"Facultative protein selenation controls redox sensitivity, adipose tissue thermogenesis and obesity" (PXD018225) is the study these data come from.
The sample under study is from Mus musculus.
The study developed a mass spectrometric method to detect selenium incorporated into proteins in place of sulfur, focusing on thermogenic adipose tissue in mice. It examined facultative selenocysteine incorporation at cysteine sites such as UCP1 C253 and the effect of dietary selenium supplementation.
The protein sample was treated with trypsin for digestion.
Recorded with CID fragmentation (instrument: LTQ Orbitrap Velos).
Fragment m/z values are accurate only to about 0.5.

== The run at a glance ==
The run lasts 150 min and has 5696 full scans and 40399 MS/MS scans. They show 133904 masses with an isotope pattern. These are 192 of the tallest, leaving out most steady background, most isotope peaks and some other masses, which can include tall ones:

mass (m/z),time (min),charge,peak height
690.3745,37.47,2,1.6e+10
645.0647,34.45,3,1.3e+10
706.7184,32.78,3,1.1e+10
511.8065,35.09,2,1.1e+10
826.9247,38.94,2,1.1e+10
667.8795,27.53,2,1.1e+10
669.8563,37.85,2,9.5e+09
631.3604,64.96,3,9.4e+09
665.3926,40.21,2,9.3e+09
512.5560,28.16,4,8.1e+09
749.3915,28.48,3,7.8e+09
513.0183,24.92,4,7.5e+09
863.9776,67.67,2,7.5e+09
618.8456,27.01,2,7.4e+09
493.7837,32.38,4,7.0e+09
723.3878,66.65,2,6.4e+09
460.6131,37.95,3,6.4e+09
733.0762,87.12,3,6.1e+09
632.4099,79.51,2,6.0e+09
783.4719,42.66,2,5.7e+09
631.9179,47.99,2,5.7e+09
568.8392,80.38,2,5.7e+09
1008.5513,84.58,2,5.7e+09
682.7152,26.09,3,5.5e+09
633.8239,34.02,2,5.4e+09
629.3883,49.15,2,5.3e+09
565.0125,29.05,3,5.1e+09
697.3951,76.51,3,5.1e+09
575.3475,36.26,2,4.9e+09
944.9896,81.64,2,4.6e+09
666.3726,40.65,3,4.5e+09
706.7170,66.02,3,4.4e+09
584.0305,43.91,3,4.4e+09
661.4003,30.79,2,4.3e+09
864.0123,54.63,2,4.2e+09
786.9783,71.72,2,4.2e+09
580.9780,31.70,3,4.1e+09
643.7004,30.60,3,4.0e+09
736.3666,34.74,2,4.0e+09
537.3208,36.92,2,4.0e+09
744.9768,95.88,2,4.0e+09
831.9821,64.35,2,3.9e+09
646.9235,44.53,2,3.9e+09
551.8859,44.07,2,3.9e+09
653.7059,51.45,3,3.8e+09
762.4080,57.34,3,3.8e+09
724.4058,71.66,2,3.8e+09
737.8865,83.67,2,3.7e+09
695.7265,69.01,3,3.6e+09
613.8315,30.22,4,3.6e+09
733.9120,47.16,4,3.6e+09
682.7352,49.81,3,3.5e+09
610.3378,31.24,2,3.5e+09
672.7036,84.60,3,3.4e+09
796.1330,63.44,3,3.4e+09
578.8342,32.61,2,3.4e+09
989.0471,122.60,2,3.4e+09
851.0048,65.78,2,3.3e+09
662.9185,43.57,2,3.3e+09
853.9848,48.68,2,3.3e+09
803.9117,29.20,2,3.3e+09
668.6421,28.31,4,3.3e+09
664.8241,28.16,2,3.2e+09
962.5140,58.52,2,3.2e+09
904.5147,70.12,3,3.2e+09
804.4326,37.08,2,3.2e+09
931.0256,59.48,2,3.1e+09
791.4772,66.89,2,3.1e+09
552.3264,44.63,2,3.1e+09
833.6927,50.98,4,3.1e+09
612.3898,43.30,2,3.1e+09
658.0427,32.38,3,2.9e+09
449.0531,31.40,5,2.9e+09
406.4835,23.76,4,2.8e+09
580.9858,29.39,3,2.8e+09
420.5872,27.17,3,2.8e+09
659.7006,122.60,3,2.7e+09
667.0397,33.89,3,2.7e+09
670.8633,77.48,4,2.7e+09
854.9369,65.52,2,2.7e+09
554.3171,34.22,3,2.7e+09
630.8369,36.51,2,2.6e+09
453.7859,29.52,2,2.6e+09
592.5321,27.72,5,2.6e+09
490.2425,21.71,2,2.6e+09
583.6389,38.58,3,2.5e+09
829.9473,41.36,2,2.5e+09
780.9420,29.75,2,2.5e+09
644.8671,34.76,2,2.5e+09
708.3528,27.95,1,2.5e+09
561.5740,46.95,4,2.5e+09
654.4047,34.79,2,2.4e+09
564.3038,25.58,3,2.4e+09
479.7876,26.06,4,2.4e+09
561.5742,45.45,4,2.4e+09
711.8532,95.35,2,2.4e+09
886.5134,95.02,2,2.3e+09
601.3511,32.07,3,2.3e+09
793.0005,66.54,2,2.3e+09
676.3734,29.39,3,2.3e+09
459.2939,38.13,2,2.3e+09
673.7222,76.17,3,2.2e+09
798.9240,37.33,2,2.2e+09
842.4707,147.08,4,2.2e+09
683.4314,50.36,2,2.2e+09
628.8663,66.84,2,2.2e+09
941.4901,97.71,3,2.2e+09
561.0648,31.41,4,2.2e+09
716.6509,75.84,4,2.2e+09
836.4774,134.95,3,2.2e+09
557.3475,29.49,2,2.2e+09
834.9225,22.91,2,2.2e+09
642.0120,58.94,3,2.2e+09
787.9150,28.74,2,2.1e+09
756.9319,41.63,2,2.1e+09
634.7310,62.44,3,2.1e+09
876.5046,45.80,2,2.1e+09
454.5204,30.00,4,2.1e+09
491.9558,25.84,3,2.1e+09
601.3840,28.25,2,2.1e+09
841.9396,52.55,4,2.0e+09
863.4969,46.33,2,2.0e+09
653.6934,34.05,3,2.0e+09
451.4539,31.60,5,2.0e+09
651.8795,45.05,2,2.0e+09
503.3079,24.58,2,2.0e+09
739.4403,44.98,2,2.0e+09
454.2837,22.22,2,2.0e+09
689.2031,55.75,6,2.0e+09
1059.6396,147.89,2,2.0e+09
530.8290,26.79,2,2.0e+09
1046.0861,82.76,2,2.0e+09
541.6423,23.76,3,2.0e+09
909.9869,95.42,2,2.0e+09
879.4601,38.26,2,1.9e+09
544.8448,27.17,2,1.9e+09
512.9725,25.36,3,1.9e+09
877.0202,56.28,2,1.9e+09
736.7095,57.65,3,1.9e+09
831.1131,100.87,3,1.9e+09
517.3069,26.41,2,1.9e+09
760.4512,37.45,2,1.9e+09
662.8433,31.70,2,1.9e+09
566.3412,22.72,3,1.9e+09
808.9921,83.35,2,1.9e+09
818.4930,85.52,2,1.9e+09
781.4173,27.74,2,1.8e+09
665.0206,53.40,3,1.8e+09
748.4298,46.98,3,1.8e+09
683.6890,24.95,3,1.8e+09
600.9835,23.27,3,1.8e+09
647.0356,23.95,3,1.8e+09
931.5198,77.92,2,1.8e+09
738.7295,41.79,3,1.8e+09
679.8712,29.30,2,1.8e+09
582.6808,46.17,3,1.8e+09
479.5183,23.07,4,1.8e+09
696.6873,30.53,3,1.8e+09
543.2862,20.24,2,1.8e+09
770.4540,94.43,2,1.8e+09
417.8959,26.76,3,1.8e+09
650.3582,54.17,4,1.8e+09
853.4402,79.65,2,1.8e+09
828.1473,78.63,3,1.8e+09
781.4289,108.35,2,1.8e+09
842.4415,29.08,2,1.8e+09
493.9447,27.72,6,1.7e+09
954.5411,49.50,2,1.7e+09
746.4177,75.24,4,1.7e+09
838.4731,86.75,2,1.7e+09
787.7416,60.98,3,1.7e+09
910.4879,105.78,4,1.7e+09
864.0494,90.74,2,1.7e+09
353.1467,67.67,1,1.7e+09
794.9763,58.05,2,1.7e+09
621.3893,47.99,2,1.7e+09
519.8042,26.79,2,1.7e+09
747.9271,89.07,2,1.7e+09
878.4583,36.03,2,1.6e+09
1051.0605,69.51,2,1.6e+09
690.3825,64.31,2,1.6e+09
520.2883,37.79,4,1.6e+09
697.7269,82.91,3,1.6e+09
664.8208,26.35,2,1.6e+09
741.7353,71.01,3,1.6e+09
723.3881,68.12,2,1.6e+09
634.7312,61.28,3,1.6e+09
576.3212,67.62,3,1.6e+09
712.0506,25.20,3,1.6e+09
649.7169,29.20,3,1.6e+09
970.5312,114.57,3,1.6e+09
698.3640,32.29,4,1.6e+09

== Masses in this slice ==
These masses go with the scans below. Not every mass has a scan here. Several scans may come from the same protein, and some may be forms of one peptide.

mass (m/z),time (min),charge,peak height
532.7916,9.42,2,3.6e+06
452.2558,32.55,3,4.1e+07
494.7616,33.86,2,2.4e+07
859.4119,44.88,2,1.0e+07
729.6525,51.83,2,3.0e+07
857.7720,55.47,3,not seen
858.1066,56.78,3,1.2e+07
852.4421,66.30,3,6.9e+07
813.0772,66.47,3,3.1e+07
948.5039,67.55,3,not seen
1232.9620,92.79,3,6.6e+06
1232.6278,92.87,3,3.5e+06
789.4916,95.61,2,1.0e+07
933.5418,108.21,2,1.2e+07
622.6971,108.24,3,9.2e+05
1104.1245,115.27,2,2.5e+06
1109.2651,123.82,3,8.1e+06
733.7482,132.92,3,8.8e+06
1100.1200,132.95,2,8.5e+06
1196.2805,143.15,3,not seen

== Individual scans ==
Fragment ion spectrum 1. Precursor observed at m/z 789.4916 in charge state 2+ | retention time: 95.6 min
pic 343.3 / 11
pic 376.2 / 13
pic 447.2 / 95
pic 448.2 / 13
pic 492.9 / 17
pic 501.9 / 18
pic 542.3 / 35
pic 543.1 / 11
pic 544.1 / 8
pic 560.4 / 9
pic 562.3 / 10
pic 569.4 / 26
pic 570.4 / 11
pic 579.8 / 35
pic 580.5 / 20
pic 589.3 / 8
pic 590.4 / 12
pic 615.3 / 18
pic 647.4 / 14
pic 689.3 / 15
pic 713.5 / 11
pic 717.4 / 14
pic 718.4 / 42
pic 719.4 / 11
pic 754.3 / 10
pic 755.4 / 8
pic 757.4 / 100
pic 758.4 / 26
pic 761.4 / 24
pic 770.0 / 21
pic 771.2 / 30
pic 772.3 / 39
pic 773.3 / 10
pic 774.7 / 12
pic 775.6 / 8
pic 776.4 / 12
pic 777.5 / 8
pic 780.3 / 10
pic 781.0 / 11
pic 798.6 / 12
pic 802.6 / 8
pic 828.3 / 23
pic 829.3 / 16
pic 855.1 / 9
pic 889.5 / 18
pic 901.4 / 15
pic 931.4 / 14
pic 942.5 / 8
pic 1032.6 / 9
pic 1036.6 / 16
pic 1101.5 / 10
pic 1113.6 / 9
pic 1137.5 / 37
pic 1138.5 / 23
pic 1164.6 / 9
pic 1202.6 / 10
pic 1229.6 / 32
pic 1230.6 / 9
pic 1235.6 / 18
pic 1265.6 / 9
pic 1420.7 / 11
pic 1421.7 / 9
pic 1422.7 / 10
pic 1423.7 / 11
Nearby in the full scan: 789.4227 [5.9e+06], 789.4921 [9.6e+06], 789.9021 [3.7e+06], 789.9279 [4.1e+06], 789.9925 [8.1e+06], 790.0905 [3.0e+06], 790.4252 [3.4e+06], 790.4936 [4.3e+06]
Likeliest peptide: (+229.16)-IAQFLETVAK(+229.16) - confident, 99%
From: Midasin (Mdn1, A2ANY6)
Labelled peaks: b1 = 343.3, y1 = 376.2, y2 = 447.2, y2 13C = 448.2, b3 = 542.3, y4 = 647.4, b4 = 689.3, y5 = 776.4, precursor-H2O(2+) = 780.3, b5 = 802.6, y6 = 889.5, b6 = 931.4, b7 = 1032.6, y7 = 1036.6, b8-H2O = 1113.6, y8 = 1164.6, b9 = 1202.6, y9 = 1235.6

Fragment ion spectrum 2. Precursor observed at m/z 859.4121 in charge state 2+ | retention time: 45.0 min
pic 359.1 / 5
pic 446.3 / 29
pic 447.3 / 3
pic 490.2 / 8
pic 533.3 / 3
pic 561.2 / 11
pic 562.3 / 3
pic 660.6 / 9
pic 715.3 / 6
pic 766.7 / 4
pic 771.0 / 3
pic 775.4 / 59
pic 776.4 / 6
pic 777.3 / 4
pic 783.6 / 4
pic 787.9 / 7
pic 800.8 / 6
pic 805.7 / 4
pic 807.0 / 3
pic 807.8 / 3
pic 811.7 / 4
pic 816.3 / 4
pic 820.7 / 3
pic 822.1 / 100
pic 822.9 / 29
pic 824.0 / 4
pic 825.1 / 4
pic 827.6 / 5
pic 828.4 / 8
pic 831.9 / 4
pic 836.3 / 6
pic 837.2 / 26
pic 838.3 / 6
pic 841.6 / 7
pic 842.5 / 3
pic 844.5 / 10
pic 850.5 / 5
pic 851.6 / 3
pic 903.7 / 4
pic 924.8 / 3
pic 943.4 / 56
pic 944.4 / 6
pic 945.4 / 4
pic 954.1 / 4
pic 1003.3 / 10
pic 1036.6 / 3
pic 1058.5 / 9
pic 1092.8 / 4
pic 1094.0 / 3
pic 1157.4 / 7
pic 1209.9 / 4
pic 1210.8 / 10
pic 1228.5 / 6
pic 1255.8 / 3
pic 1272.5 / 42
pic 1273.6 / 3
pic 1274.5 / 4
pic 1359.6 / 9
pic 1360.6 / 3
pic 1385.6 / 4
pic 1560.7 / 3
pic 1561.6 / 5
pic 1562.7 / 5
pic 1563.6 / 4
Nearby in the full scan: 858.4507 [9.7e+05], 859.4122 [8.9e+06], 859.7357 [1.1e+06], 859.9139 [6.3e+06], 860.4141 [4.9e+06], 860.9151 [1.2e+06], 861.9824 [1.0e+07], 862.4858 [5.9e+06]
Likeliest peptide: (+229.16)-EMAVDC(+125.05)PGDLGTR - confident, 99%
From: Protein PALS1 (Pals1, Q9JLB2)
Labelled peaks: b1 = 359.1, y4 = 446.3, y4 13C = 447.3, b2 = 490.2, a3 = 533.3, y5 or b3 = 561.2, y7 = 715.3, b5 = 775.4, b5 13C = 776.4, precursor-H2O(2+) = 850.5, y8 = 943.4, y8 13C = 944.4, b6 = 1003.3, y9 = 1058.5, y11 = 1228.5, b9 = 1272.5, b9 13C = 1273.6, y12 = 1359.6, y12 13C = 1360.6, b10 = 1385.6

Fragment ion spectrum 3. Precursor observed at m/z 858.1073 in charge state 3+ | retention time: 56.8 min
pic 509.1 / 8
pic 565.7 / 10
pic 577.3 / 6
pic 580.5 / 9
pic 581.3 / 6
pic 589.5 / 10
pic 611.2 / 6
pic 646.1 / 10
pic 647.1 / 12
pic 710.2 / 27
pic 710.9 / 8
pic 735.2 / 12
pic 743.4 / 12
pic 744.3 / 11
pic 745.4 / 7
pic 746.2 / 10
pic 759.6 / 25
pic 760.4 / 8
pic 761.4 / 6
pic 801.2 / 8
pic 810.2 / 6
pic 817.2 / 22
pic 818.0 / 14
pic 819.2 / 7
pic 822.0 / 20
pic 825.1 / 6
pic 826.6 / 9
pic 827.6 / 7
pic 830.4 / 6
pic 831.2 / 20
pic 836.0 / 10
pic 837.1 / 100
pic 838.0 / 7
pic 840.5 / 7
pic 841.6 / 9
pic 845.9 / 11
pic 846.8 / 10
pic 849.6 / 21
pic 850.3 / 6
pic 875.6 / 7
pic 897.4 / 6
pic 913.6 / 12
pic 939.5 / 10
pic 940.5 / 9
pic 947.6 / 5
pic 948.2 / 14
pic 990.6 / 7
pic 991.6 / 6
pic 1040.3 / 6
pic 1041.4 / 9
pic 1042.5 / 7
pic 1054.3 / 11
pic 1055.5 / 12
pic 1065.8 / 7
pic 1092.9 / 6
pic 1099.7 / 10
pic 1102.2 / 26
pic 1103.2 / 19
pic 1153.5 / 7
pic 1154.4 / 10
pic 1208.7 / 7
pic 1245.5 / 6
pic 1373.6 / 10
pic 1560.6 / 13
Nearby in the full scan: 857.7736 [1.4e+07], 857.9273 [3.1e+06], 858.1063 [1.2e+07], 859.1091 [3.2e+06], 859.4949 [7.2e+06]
Likeliest peptide: (+229.16)-DC(+125.05)GIPLSHLQVDGGM(+15.99)TSNK(+229.16) at M+1 - confident, 99%
From: Glycerol kinase (Gk, Q64516)
Labelled peaks: b8(2+) = 589.5, b9(2+) = 646.1, b10(2+) = 710.2, b4 = 743.4, b11(2+) = 759.6, y13(2+) = 810.2, b12(2+) = 817.2, b5 = 840.5, b13(2+) = 845.9, y7 = 939.5, b15(2+) = 947.6, b17(2+) = 1041.4, y8 = 1054.3, y9 = 1153.5

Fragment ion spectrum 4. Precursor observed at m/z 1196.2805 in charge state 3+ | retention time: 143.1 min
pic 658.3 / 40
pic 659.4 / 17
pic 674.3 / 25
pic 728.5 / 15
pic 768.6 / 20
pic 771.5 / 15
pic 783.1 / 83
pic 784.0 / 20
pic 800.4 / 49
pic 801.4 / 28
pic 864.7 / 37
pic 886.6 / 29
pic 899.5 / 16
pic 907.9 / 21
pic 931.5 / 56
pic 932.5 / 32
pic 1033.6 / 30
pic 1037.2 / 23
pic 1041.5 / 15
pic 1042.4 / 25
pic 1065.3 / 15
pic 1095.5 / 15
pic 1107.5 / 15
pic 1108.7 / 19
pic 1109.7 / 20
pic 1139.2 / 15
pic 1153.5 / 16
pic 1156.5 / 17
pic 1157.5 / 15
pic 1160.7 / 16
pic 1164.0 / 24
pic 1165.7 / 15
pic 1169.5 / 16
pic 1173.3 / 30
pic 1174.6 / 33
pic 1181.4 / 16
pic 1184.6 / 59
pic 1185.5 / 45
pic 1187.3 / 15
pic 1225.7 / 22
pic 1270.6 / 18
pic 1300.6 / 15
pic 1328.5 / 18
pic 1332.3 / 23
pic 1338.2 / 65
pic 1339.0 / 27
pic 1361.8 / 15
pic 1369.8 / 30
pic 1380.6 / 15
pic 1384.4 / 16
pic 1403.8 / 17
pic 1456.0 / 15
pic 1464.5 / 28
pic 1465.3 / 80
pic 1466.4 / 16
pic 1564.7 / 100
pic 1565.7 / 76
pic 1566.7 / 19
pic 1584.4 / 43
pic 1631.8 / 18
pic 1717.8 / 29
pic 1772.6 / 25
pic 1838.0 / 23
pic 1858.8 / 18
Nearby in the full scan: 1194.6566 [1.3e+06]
Likeliest peptide: (+229.16)-ETIAGVMPDLLSSDLSYPSPVPTSQLPSAC(+125.05)R at M+1 - fairly confident, 90%
From: Midasin (Mdn1, A2ANY6)
Labelled peaks: y5 = 658.3, y5 13C = 659.4, y6 = 771.5, y14(2+) = 783.1, b6 = 800.4, b6 13C = 801.4, y15(2+) = 864.7, b15(2+) = 886.6, y7 = 899.5, y16(2+) = 907.9, b7 = 931.5, b7 13C = 932.5, y21-H2O(2+) = 1156.5, y21(2+) = 1165.7, y10 = 1184.6, y10 13C = 1185.5, y23-H2O(2+) = 1270.6, b23(2+) = 1300.6, y24(2+) = 1328.5, b11 = 1369.8, y12 = 1380.6, b26-H2O(2+) = 1456.0, y14 = 1564.7, y14 13C = 1565.7

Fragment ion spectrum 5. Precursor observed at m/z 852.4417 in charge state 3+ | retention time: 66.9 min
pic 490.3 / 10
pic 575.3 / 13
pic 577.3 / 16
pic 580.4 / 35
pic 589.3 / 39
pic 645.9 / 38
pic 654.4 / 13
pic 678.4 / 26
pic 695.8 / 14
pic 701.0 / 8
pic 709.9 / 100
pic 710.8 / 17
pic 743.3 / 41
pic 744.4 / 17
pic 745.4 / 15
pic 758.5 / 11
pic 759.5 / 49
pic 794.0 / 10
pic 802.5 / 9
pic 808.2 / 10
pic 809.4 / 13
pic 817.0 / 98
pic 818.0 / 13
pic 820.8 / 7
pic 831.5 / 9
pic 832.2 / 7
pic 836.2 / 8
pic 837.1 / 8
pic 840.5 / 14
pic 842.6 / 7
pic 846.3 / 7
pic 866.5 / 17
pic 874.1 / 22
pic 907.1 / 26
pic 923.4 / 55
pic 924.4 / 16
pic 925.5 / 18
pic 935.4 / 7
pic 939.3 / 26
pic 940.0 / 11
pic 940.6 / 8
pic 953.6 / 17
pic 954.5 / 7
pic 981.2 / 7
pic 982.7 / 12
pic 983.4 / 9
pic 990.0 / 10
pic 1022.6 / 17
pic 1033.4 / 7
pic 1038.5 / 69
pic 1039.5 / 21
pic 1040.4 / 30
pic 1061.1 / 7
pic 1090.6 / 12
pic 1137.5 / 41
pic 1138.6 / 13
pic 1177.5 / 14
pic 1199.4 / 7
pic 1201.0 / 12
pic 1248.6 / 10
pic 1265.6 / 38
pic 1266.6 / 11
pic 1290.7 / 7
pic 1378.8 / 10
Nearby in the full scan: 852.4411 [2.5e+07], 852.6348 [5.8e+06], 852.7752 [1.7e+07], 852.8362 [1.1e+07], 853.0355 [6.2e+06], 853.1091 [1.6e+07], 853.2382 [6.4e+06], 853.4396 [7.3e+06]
Likeliest peptide: (+229.16)-DC(+125.05)GIPLSHLQVDGGMTSNK(+229.16) - confident, 99%
From: Glycerol kinase (Gk, Q64516)
Labelled peaks: y2 = 490.3, y3 = 577.3, b8(2+) = 589.3, b9(2+) = 645.9, y4 = 678.4, b10-H2O(2+) = 701.0, b10(2+) = 709.9, b4 = 743.3, b4 13C = 744.4, y12(2+) = 758.5, b11(2+) = 759.5, y5 = 809.4, b12(2+) = 817.0, b5 = 840.5, precursor-H2O(3+) = 846.3, y6 = 866.5, b14(2+) = 874.1, y15(2+) = 907.1, y7 = 923.4, y7 13C = 924.4, a6 = 925.5, b6-H2O = 935.4, b15(2+) = 939.3, b6 = 953.6, b16-H2O(2+) = 981.2, b16(2+) = 990.0, b7-H2O = 1022.6, b17(2+) = 1033.4, y8 = 1038.5, y8 13C = 1039.5, b7 = 1040.4, b18(2+) = 1090.6, y9 = 1137.5, y9 13C = 1138.6, b8 = 1177.5, y10-NH3 = 1248.6, y10 = 1265.6, y10 13C = 1266.6, b9 = 1290.7

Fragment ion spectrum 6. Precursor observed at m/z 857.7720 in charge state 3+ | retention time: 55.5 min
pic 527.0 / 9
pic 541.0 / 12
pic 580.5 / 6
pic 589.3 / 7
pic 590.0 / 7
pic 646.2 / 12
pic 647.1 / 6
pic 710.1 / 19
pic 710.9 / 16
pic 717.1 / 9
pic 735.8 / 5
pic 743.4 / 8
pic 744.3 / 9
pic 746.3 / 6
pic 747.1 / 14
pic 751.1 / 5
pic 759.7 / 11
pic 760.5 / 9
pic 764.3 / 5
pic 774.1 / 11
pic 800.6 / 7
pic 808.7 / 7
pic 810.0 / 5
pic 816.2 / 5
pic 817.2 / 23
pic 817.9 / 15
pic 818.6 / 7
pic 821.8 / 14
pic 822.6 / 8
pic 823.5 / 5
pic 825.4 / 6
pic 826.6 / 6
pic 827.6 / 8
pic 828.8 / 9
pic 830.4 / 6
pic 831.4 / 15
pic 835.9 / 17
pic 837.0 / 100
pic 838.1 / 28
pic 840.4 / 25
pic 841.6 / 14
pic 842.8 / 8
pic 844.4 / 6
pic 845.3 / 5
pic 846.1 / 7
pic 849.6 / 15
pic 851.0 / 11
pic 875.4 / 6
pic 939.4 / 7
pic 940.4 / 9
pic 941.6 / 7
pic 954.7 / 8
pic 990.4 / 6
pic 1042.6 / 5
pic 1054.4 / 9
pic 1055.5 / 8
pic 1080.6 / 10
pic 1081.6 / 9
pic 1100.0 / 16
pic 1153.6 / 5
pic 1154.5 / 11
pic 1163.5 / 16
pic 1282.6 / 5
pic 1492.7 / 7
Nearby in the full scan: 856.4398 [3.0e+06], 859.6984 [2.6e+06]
Relative to scan 5, this peptide measures about 15.99 Da heavier. Recurring here: scan 5's b4, b5, b8(2+), b9(2+), b10(2+), b11(2+) and b12(2+). Shifted by that mass: that scan's y5 to 825.4, y7 to 939.4, y8 to 1054.4, y9 to 1153.6.
Likeliest peptide: (+229.16)-DC(+125.05)GIPLSHLQVDGGM(+15.99)TSNK(+229.16) - confident, 99%
From: Glycerol kinase (Gk, Q64516)
Labelled peaks: b8(2+) = 589.3, b9(2+) = 646.2, b10(2+) = 710.1, b4 = 743.4, b11(2+) = 759.7, b12(2+) = 817.2, y5 = 825.4, b5 = 840.4, b5 13C = 841.6, y7 = 939.4, y8 = 1054.4, y9 = 1153.6

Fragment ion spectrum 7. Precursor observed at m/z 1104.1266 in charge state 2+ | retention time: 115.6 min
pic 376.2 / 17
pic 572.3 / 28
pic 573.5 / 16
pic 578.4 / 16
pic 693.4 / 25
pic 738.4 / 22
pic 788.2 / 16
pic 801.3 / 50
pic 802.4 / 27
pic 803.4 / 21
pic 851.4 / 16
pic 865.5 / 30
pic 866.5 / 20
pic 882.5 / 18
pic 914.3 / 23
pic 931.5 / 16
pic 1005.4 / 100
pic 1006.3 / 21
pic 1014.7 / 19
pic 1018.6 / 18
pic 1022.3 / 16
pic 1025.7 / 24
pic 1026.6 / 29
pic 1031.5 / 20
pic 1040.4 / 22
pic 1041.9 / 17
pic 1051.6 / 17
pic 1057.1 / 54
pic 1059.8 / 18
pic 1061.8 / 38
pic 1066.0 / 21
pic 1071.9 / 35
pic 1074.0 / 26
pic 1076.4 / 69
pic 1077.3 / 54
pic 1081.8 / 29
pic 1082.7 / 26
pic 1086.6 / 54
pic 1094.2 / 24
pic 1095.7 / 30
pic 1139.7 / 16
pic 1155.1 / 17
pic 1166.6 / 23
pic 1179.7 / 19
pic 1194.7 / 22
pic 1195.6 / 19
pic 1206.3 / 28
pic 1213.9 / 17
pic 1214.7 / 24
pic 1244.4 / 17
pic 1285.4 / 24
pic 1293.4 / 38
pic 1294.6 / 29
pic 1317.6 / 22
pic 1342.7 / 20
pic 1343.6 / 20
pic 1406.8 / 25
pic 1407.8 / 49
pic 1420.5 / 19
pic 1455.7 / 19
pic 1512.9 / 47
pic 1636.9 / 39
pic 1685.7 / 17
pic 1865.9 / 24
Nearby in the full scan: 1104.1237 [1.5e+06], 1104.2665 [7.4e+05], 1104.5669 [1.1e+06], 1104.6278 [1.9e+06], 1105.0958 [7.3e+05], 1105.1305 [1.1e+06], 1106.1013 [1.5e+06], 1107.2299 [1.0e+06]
Likeliest peptide: (+229.16)-LNDNDISVLEATGIFK(+229.16) - confident, 99%
From: Slit homolog 3 protein (Slit3, Q9WVB4)
Labelled peaks: y1 = 376.2, b3 = 572.3, y4 = 693.4, b5 = 801.3, b5 13C = 802.4, y6 = 865.5, y6 13C = 866.5, b6 = 914.3, b10 = 1342.7, b10 13C = 1343.6, y11 = 1406.8

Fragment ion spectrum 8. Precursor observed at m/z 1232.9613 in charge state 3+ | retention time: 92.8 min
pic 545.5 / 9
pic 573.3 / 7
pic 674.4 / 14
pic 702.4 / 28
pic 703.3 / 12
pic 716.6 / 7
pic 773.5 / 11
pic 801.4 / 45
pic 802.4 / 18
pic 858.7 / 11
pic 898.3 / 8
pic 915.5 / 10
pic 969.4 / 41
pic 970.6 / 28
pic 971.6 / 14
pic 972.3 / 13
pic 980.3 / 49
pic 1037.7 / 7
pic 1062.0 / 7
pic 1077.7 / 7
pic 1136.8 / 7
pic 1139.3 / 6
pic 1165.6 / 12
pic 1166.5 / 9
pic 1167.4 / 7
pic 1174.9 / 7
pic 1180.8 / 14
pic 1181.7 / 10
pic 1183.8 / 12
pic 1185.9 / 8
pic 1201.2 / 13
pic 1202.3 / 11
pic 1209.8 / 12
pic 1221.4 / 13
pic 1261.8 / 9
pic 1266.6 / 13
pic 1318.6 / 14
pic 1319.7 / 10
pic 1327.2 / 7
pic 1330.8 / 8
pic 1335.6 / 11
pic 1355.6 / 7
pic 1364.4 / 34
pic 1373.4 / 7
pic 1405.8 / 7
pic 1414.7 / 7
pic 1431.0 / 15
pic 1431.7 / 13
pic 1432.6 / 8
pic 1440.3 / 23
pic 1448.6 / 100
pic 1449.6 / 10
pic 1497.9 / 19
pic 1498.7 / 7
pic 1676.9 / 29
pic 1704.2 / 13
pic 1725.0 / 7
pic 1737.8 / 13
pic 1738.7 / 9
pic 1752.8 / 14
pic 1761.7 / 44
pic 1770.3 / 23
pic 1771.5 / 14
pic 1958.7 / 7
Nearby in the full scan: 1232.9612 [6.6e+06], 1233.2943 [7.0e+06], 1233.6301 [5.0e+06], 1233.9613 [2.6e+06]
Likeliest peptide: (+229.16)-DC(+125.05)EVPAPVGISVTDENGQVLGELNK(+229.16)EEDR at M+1 - fairly confident, 90%; (+229.16)-DC(+125.05)EVPAPVGISVTDEN(+0.98)GQVLGELNK(+229.16)EEDR - doubtful, 5%
A deamidated peptide is hard to tell from a heavier isotope of the unmodified one.
From: GTP-binding protein 10 (Gtpbp10, Q8K013)
Labelled peaks (top candidate): b2 = 573.3, a3 = 674.4, b3 = 702.4, b3 13C = 703.3, y10(2+) = 716.6, b4 = 801.4, b4 13C = 802.4, y13(2+) = 858.7, b5 = 898.3, y14(2+) = 915.5, b6 = 969.4, y15(2+) = 980.3, y16(2+) = 1037.7, b8 = 1165.6, b8 13C = 1166.5, b20-H2O(2+) or y19(2+) = 1180.8, y8 = 1261.8, y21(2+) = 1266.6, y9 = 1318.6, y9 13C = 1319.7, b10 = 1335.6, y23(2+) = 1364.4, y10-NH3 = 1414.7, y10 = 1431.7, y10 13C = 1432.6, y25(2+) = 1448.6, y26(2+) = 1497.9, b27(2+) = 1704.2, b14 = 1737.8, b14 13C = 1738.7, b28-NH3(2+) or b28-H2O(2+) = 1752.8, b28(2+) = 1761.7

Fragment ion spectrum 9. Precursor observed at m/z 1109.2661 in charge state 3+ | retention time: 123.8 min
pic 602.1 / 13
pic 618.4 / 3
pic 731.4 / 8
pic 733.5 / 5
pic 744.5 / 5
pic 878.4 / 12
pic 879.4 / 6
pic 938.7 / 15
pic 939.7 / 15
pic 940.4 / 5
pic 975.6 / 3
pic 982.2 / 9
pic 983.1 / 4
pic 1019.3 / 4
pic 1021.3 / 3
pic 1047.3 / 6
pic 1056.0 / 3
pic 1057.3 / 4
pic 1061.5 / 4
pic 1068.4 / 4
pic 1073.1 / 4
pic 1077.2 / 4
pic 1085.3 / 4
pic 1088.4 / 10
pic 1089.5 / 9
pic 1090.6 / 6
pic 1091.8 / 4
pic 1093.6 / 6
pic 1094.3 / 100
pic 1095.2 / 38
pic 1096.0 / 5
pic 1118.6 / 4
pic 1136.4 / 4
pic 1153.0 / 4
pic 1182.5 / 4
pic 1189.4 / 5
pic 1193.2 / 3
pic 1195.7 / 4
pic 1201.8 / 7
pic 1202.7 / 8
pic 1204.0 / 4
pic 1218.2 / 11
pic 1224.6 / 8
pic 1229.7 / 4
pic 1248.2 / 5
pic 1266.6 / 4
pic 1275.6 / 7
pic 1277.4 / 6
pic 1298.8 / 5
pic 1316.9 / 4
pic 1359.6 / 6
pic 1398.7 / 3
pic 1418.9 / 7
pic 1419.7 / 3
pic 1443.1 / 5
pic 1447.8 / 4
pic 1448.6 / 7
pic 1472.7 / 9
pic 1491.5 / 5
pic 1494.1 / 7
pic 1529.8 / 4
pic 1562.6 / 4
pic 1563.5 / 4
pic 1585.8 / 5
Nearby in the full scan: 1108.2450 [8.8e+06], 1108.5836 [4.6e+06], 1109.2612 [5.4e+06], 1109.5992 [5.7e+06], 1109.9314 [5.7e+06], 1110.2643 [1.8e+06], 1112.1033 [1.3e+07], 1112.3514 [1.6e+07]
Likeliest peptide: (+229.16)-DVSSLFPDVVNC(+125.05)M(+15.99)QTDNLELK(+229.16)K(+229.16) at M+2 - leaning, 80%
From: AP-2 complex subunit beta (Ap2b1, Q9DBG3), if the peptide is right
Labelled peaks: y6(2+) = 602.1, b4 = 618.4, b5 = 731.4, y2 = 733.5, b6 = 878.4, b6 13C = 879.4, b16(2+) = 1061.5, y6 = 1202.7, y8 = 1418.9, y8 13C = 1419.7

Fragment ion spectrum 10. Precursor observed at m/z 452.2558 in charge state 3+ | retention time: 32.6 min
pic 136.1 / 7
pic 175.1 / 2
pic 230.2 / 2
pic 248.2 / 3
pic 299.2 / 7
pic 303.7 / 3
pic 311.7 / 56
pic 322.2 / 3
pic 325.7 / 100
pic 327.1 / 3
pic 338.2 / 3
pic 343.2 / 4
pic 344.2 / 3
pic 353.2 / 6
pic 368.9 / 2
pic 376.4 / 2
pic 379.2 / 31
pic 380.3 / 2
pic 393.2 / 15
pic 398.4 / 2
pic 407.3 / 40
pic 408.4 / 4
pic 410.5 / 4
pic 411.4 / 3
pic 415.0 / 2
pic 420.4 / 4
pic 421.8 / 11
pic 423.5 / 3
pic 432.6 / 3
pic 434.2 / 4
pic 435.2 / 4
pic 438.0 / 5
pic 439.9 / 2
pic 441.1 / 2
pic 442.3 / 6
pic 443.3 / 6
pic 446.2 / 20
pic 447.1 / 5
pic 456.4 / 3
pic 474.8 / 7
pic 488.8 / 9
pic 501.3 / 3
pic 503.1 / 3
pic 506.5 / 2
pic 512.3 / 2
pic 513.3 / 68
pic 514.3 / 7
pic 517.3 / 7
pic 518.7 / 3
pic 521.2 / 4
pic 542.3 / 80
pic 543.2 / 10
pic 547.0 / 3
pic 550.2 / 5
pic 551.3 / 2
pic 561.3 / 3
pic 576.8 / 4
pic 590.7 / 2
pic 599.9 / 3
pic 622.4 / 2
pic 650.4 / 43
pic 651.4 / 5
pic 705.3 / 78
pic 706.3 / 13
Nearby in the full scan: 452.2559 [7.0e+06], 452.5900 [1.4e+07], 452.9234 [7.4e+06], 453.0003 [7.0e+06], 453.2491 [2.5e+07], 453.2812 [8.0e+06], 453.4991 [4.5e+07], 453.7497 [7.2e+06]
Likeliest peptide: (+229.16)-ILGHYYGFR - confident, 99%
From: Mitochondrial coenzyme A transporter SLC25A42 (Slc25a42, Q8R0Y8)
Labelled peaks: imm(Y) = 136.1, y2 = 322.2, b4(2+) = 325.7, b1 = 343.2, y5(2+) = 353.2, y3 = 379.2, y3 13C = 380.3, b5(2+) = 407.3, y6(2+) = 421.8, precursor-H2O(3+) = 446.2, b2 = 456.4, b6(2+) = 488.8, b3 = 513.3, b3 13C = 514.3, y4 = 542.3, y4 13C = 543.2, b4 = 650.4, b4 13C = 651.4, y5 = 705.3, y5 13C = 706.3

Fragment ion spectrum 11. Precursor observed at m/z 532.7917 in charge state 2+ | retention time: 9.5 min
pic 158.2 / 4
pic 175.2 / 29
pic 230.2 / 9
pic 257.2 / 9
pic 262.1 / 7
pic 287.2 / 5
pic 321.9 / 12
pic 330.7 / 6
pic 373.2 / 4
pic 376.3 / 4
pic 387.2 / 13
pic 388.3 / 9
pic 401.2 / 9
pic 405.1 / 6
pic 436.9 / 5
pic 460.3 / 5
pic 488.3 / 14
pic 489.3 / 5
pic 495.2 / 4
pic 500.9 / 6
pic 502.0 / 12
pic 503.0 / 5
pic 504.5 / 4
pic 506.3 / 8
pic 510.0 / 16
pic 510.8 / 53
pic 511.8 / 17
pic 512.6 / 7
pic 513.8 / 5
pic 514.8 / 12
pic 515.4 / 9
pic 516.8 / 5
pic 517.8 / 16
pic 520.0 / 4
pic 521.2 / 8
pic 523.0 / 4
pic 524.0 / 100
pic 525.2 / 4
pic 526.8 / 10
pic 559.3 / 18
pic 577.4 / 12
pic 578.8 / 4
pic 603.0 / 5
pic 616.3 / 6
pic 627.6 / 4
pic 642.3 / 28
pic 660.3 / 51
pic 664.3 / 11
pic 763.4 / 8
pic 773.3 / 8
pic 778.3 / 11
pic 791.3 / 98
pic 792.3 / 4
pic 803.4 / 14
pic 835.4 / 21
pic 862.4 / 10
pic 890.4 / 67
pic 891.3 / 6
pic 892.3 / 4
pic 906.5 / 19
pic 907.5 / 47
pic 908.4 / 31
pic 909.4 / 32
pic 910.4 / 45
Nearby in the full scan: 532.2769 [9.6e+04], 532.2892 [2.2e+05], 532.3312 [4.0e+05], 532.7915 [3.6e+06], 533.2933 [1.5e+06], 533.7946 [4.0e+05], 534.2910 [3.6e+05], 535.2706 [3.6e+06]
Likeliest peptide: (+229.16)-GNSATMVR - confident, 99%
From: Mitochondrial coenzyme A transporter SLC25A42 (Slc25a42, Q8R0Y8)
Labelled peaks: y1 = 175.2, y2-NH3 = 257.2, b1 = 287.2, a2 = 373.2, y3-H2O = 387.2, b2 = 401.2, y3 = 405.1, a3 = 460.3, b3 = 488.3, y4 = 506.3, precursor-H2O(2+) = 524.0, b4 = 559.3, y5 = 577.4, b5-H2O = 642.3, b5 = 660.3, y6 = 664.3, a6 = 763.4, b6-H2O = 773.3, y7 = 778.3, b6 = 791.3, b6 13C = 792.3, a7 = 862.4, b7 = 890.4, b7 13C = 891.3

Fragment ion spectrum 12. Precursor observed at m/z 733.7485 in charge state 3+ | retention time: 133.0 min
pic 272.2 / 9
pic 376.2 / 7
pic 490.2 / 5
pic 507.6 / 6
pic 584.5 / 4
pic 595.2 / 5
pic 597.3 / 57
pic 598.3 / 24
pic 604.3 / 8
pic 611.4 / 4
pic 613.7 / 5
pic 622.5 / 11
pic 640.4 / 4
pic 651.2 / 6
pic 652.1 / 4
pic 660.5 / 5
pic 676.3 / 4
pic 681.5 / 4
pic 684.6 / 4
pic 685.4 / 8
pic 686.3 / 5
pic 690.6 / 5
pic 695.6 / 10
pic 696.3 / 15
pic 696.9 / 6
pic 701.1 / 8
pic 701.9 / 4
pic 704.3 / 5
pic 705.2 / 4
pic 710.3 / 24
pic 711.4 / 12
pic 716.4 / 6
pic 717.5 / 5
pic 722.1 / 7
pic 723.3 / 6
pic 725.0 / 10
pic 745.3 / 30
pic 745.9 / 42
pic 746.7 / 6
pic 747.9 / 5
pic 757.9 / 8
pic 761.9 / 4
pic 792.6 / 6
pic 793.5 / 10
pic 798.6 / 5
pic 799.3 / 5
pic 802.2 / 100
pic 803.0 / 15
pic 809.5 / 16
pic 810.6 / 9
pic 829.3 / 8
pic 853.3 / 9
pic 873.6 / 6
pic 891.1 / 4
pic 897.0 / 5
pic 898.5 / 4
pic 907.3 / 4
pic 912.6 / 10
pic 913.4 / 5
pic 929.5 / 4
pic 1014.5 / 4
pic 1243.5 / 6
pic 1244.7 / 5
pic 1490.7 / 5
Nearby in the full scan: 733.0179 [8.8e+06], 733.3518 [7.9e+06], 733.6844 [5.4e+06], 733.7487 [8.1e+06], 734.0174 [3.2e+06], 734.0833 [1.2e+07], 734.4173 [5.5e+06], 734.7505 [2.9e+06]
Likeliest peptide: (+229.16)-ILQTNITDDFVIPLDPR - confident, 99%
From: Midasin (Mdn1, A2ANY6)
Labelled peaks: y2 = 272.2, b3 = 584.5, y5 = 597.3, y5 13C = 598.3, b9(2+) = 622.5, b4 = 685.4, b10(2+) = 696.3, y6 = 710.3, y6 13C = 711.4, b11(2+) = 745.9, y13(2+) = 757.9, b12(2+) = 802.2, y7 = 809.5, y7 13C = 810.6, b6 = 912.6, b6 13C = 913.4

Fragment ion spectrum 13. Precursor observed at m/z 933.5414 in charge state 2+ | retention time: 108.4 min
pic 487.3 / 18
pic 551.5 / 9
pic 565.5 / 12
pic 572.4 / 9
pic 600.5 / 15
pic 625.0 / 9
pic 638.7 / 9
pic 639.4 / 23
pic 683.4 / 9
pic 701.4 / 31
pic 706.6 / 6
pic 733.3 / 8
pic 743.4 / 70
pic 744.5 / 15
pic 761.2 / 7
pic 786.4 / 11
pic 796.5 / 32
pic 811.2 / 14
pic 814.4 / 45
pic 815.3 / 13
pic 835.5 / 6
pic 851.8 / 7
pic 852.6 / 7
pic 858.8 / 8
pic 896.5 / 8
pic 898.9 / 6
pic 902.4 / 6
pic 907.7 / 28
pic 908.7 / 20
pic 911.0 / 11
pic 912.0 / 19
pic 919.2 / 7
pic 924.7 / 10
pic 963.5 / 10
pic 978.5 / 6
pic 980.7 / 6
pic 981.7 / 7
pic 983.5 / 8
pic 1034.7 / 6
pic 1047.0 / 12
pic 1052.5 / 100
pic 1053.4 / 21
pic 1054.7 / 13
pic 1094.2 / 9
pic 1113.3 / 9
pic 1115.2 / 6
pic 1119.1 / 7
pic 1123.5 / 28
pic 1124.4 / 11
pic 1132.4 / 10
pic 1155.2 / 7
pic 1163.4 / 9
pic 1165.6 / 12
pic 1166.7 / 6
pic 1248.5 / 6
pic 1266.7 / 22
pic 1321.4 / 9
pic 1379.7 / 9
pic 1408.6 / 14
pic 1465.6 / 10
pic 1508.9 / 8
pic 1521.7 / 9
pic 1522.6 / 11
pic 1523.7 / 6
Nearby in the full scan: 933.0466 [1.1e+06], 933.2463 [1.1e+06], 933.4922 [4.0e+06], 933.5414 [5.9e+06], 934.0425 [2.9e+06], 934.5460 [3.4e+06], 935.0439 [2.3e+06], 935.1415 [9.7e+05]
Likeliest peptide: (+229.16)-QEITLPPDGLWVLR - confident, 99%
From: Nonsense-mediated mRNA decay factor SMG8 (Smg8, Q8VE18)
Labelled peaks: b2 = 487.3, a3 = 572.4, b3 = 600.5, b4-H2O = 683.4, b4 = 701.4, y6 = 743.4, y6 13C = 744.5, a5 = 786.4, b5-H2O = 796.5, b5 = 814.4, b5 13C = 815.3, precursor-H2O(2+) = 924.7, y9-H2O = 1034.7, y9 = 1052.5, y9 13C = 1053.4, b8 = 1123.5, b8 13C = 1124.4, y10 = 1165.6, y10 13C = 1166.7, y11 = 1266.7, y12 = 1379.7, y13 = 1508.9

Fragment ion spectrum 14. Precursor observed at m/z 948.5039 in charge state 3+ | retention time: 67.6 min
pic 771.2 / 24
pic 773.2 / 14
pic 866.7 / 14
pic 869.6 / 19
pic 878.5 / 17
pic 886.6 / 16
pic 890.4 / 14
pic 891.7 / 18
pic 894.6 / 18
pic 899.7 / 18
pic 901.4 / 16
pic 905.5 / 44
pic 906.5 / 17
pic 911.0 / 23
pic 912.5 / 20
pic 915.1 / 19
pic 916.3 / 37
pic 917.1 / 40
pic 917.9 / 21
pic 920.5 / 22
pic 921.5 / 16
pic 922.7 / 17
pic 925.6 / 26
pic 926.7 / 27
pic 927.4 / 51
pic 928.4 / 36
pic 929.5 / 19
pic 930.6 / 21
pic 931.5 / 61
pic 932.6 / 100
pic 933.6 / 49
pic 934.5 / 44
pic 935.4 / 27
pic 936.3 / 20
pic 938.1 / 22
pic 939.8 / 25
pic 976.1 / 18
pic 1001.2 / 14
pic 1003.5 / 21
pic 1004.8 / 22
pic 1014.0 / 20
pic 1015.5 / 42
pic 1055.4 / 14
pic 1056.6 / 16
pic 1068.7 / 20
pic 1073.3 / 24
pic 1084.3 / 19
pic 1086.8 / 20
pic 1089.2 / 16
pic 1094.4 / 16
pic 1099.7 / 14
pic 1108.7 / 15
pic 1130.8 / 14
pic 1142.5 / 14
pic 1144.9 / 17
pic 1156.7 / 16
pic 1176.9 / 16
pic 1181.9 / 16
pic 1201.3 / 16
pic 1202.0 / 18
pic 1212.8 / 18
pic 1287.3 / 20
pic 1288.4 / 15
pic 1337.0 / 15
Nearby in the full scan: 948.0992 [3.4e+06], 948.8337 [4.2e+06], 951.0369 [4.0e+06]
Likeliest peptide: unidentified

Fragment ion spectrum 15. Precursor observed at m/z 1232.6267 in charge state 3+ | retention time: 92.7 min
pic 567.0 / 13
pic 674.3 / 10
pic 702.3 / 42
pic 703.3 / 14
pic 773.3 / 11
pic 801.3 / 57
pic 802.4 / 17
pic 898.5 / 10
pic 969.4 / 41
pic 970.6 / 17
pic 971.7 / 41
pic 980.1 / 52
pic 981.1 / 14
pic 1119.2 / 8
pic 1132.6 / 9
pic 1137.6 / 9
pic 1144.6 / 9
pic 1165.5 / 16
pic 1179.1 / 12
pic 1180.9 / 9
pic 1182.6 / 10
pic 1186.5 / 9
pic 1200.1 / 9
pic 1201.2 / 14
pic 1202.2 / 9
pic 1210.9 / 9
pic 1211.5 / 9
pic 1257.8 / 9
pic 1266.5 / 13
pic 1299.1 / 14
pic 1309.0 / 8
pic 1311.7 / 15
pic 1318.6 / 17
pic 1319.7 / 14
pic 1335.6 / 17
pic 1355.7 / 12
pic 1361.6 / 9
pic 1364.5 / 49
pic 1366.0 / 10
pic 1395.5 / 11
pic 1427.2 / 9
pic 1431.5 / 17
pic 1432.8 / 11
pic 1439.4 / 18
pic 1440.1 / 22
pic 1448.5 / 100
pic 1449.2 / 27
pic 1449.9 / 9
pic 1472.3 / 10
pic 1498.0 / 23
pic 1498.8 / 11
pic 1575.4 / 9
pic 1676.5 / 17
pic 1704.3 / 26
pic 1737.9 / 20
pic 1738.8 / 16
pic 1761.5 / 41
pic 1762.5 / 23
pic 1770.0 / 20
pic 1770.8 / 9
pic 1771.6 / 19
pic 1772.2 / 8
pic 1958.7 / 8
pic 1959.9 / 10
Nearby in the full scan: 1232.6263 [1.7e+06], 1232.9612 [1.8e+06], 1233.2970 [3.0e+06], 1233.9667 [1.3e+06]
Likeliest peptide: (+229.16)-DC(+125.05)EVPAPVGISVTDENGQVLGELNK(+229.16)EEDR - confident, 99%
From: GTP-binding protein 10 (Gtpbp10, Q8K013)
Labelled peaks: y7(2+) = 567.0, a3 = 674.3, b3 = 702.3, b3 13C = 703.3, a4 = 773.3, b4 = 801.3, b4 13C = 802.4, b5 = 898.5, b6 = 969.4, b6 13C = 970.6, y15(2+) = 980.1, y7 = 1132.6, y18(2+) = 1137.6, b8 = 1165.5, y21(2+) = 1266.5, y9 = 1318.6, y9 13C = 1319.7, b10 = 1335.6, y23(2+) = 1364.5, y25-H2O(2+) = 1439.4, y25(2+) = 1448.5, y26(2+) = 1498.0, y28(2+) = 1676.5, b27(2+) = 1704.3, b14 = 1737.9, b14 13C = 1738.8, b28(2+) = 1761.5

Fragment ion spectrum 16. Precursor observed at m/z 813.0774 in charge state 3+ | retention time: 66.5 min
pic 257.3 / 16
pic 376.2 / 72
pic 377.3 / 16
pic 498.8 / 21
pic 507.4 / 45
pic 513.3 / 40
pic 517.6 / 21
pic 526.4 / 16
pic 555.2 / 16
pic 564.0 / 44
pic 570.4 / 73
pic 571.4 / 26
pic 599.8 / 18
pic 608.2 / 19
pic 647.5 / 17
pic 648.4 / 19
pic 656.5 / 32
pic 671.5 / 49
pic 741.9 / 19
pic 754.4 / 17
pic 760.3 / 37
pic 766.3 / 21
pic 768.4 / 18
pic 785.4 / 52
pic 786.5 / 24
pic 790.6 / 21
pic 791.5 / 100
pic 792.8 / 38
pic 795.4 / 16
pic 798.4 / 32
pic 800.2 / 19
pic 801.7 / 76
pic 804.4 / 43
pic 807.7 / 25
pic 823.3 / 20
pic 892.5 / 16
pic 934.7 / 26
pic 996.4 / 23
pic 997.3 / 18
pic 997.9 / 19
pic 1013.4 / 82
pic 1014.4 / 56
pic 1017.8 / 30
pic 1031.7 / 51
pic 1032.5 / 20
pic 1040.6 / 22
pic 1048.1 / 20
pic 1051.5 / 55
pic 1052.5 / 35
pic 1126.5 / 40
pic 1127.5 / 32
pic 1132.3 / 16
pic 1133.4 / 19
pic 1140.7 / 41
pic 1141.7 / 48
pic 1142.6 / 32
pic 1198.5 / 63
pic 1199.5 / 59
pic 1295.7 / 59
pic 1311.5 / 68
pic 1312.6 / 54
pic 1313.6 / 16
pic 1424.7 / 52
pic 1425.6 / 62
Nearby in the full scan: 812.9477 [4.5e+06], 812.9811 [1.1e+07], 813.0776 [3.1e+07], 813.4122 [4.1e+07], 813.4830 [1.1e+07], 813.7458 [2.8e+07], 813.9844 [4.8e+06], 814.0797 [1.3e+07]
Likeliest peptide: (+229.16)-NTYGTGC(+125.05)FLLC(+125.05)NTGHK(+229.16) - confident, 99%
From: Glycerol kinase (Gk, Q64516)
Labelled peaks: y2(2+) = 257.3, y1 = 376.2, y1 13C = 377.3, y6(2+) = 507.4, y2 = 513.3, b7(2+) = 526.4, y7(2+) = 564.0, y3 = 570.4, y3 13C = 571.4, b8(2+) = 599.8, b3 = 608.2, b9-H2O(2+) = 647.5, b4-NH3 = 648.4, b9(2+) = 656.5, y4 = 671.5, b5 = 766.3, y5-NH3 = 768.4, y5 = 785.4, y5 13C = 786.5, a6 = 795.4, b6 = 823.3, b13(2+) = 934.7, y6-NH3 = 996.4, y6-NH3 13C = 997.3, y6 = 1013.4, y6 13C = 1014.4, b15(2+) = 1031.7, b7 = 1051.5, b7 13C = 1052.5, y7 = 1126.5, y7 13C = 1127.5, b8 = 1198.5, b8 13C = 1199.5, b9 = 1311.5, b9 13C = 1312.6, b10 = 1424.7

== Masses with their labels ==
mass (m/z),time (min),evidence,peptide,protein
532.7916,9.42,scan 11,(+229.16)-GNSATMVR,Slc25a42
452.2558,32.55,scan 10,(+229.16)-ILGHYYGFR,Slc25a42
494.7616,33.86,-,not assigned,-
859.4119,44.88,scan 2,(+229.16)-EMAVDC(+125.05)PGDLGTR,Pals1
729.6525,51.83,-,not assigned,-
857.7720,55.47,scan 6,(+229.16)-DC(+125.05)GIPLSHLQVDGGM(+15.99)TSNK(+229.16),Gk
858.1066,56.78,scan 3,(+229.16)-DC(+125.05)GIPLSHLQVDGGM(+15.99)TSNK(+229.16) at M+1,Gk
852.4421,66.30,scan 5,(+229.16)-DC(+125.05)GIPLSHLQVDGGMTSNK(+229.16),Gk
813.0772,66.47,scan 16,(+229.16)-NTYGTGC(+125.05)FLLC(+125.05)NTGHK(+229.16),Gk
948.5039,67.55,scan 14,not assigned,-
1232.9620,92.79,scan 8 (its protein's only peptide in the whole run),(+229.16)-DC(+125.05)EVPAPVGISVTDENGQVLGELNK(+229.16)EEDR at M+1,Gtpbp10 (rests on one peptide)
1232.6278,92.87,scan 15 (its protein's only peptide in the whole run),(+229.16)-DC(+125.05)EVPAPVGISVTDENGQVLGELNK(+229.16)EEDR,Gtpbp10 (rests on one peptide)
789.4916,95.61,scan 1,(+229.16)-IAQFLETVAK(+229.16),Mdn1
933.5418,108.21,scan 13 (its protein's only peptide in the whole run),(+229.16)-QEITLPPDGLWVLR,Smg8 (rests on one peptide)
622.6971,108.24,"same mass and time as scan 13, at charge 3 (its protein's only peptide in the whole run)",(+229.16)-QEITLPPDGLWVLR,Smg8 (rests on one peptide)
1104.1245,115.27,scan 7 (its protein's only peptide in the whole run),(+229.16)-LNDNDISVLEATGIFK(+229.16),Slit3 (rests on one peptide)
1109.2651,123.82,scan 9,(+229.16)-DVSSLFPDVVNC(+125.05)M(+15.99)QTDNLELK(+229.16)K(+229.16) at M+2 (uncertain),"Ap2b1, if the peptide is right"
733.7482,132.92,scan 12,(+229.16)-ILQTNITDDFVIPLDPR,Mdn1
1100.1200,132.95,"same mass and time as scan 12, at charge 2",(+229.16)-ILQTNITDDFVIPLDPR,Mdn1
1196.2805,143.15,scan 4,(+229.16)-ETIAGVMPDLLSSDLSYPSPVPTSQLPSAC(+125.05)R at M+1,Mdn1

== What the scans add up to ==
- Scans 1, 4 and 12: 3 peptides of Midasin (Mdn1, A2ANY6). These scans cover residues 2577-2593, 4332-4362 and 5456-5465 of its 5589 residues.
- Scans 3, 5, 6 and 16: 2 peptides of Glycerol kinase (Gk, Q64516). These scans cover residues 283-298 and 420-438 of its 559 residues.
- Scans 10 and 11: 2 peptides of Mitochondrial coenzyme A transporter SLC25A42 (Slc25a42, Q8R0Y8). These scans cover residues 92-99 and 117-125 of its 318 residues.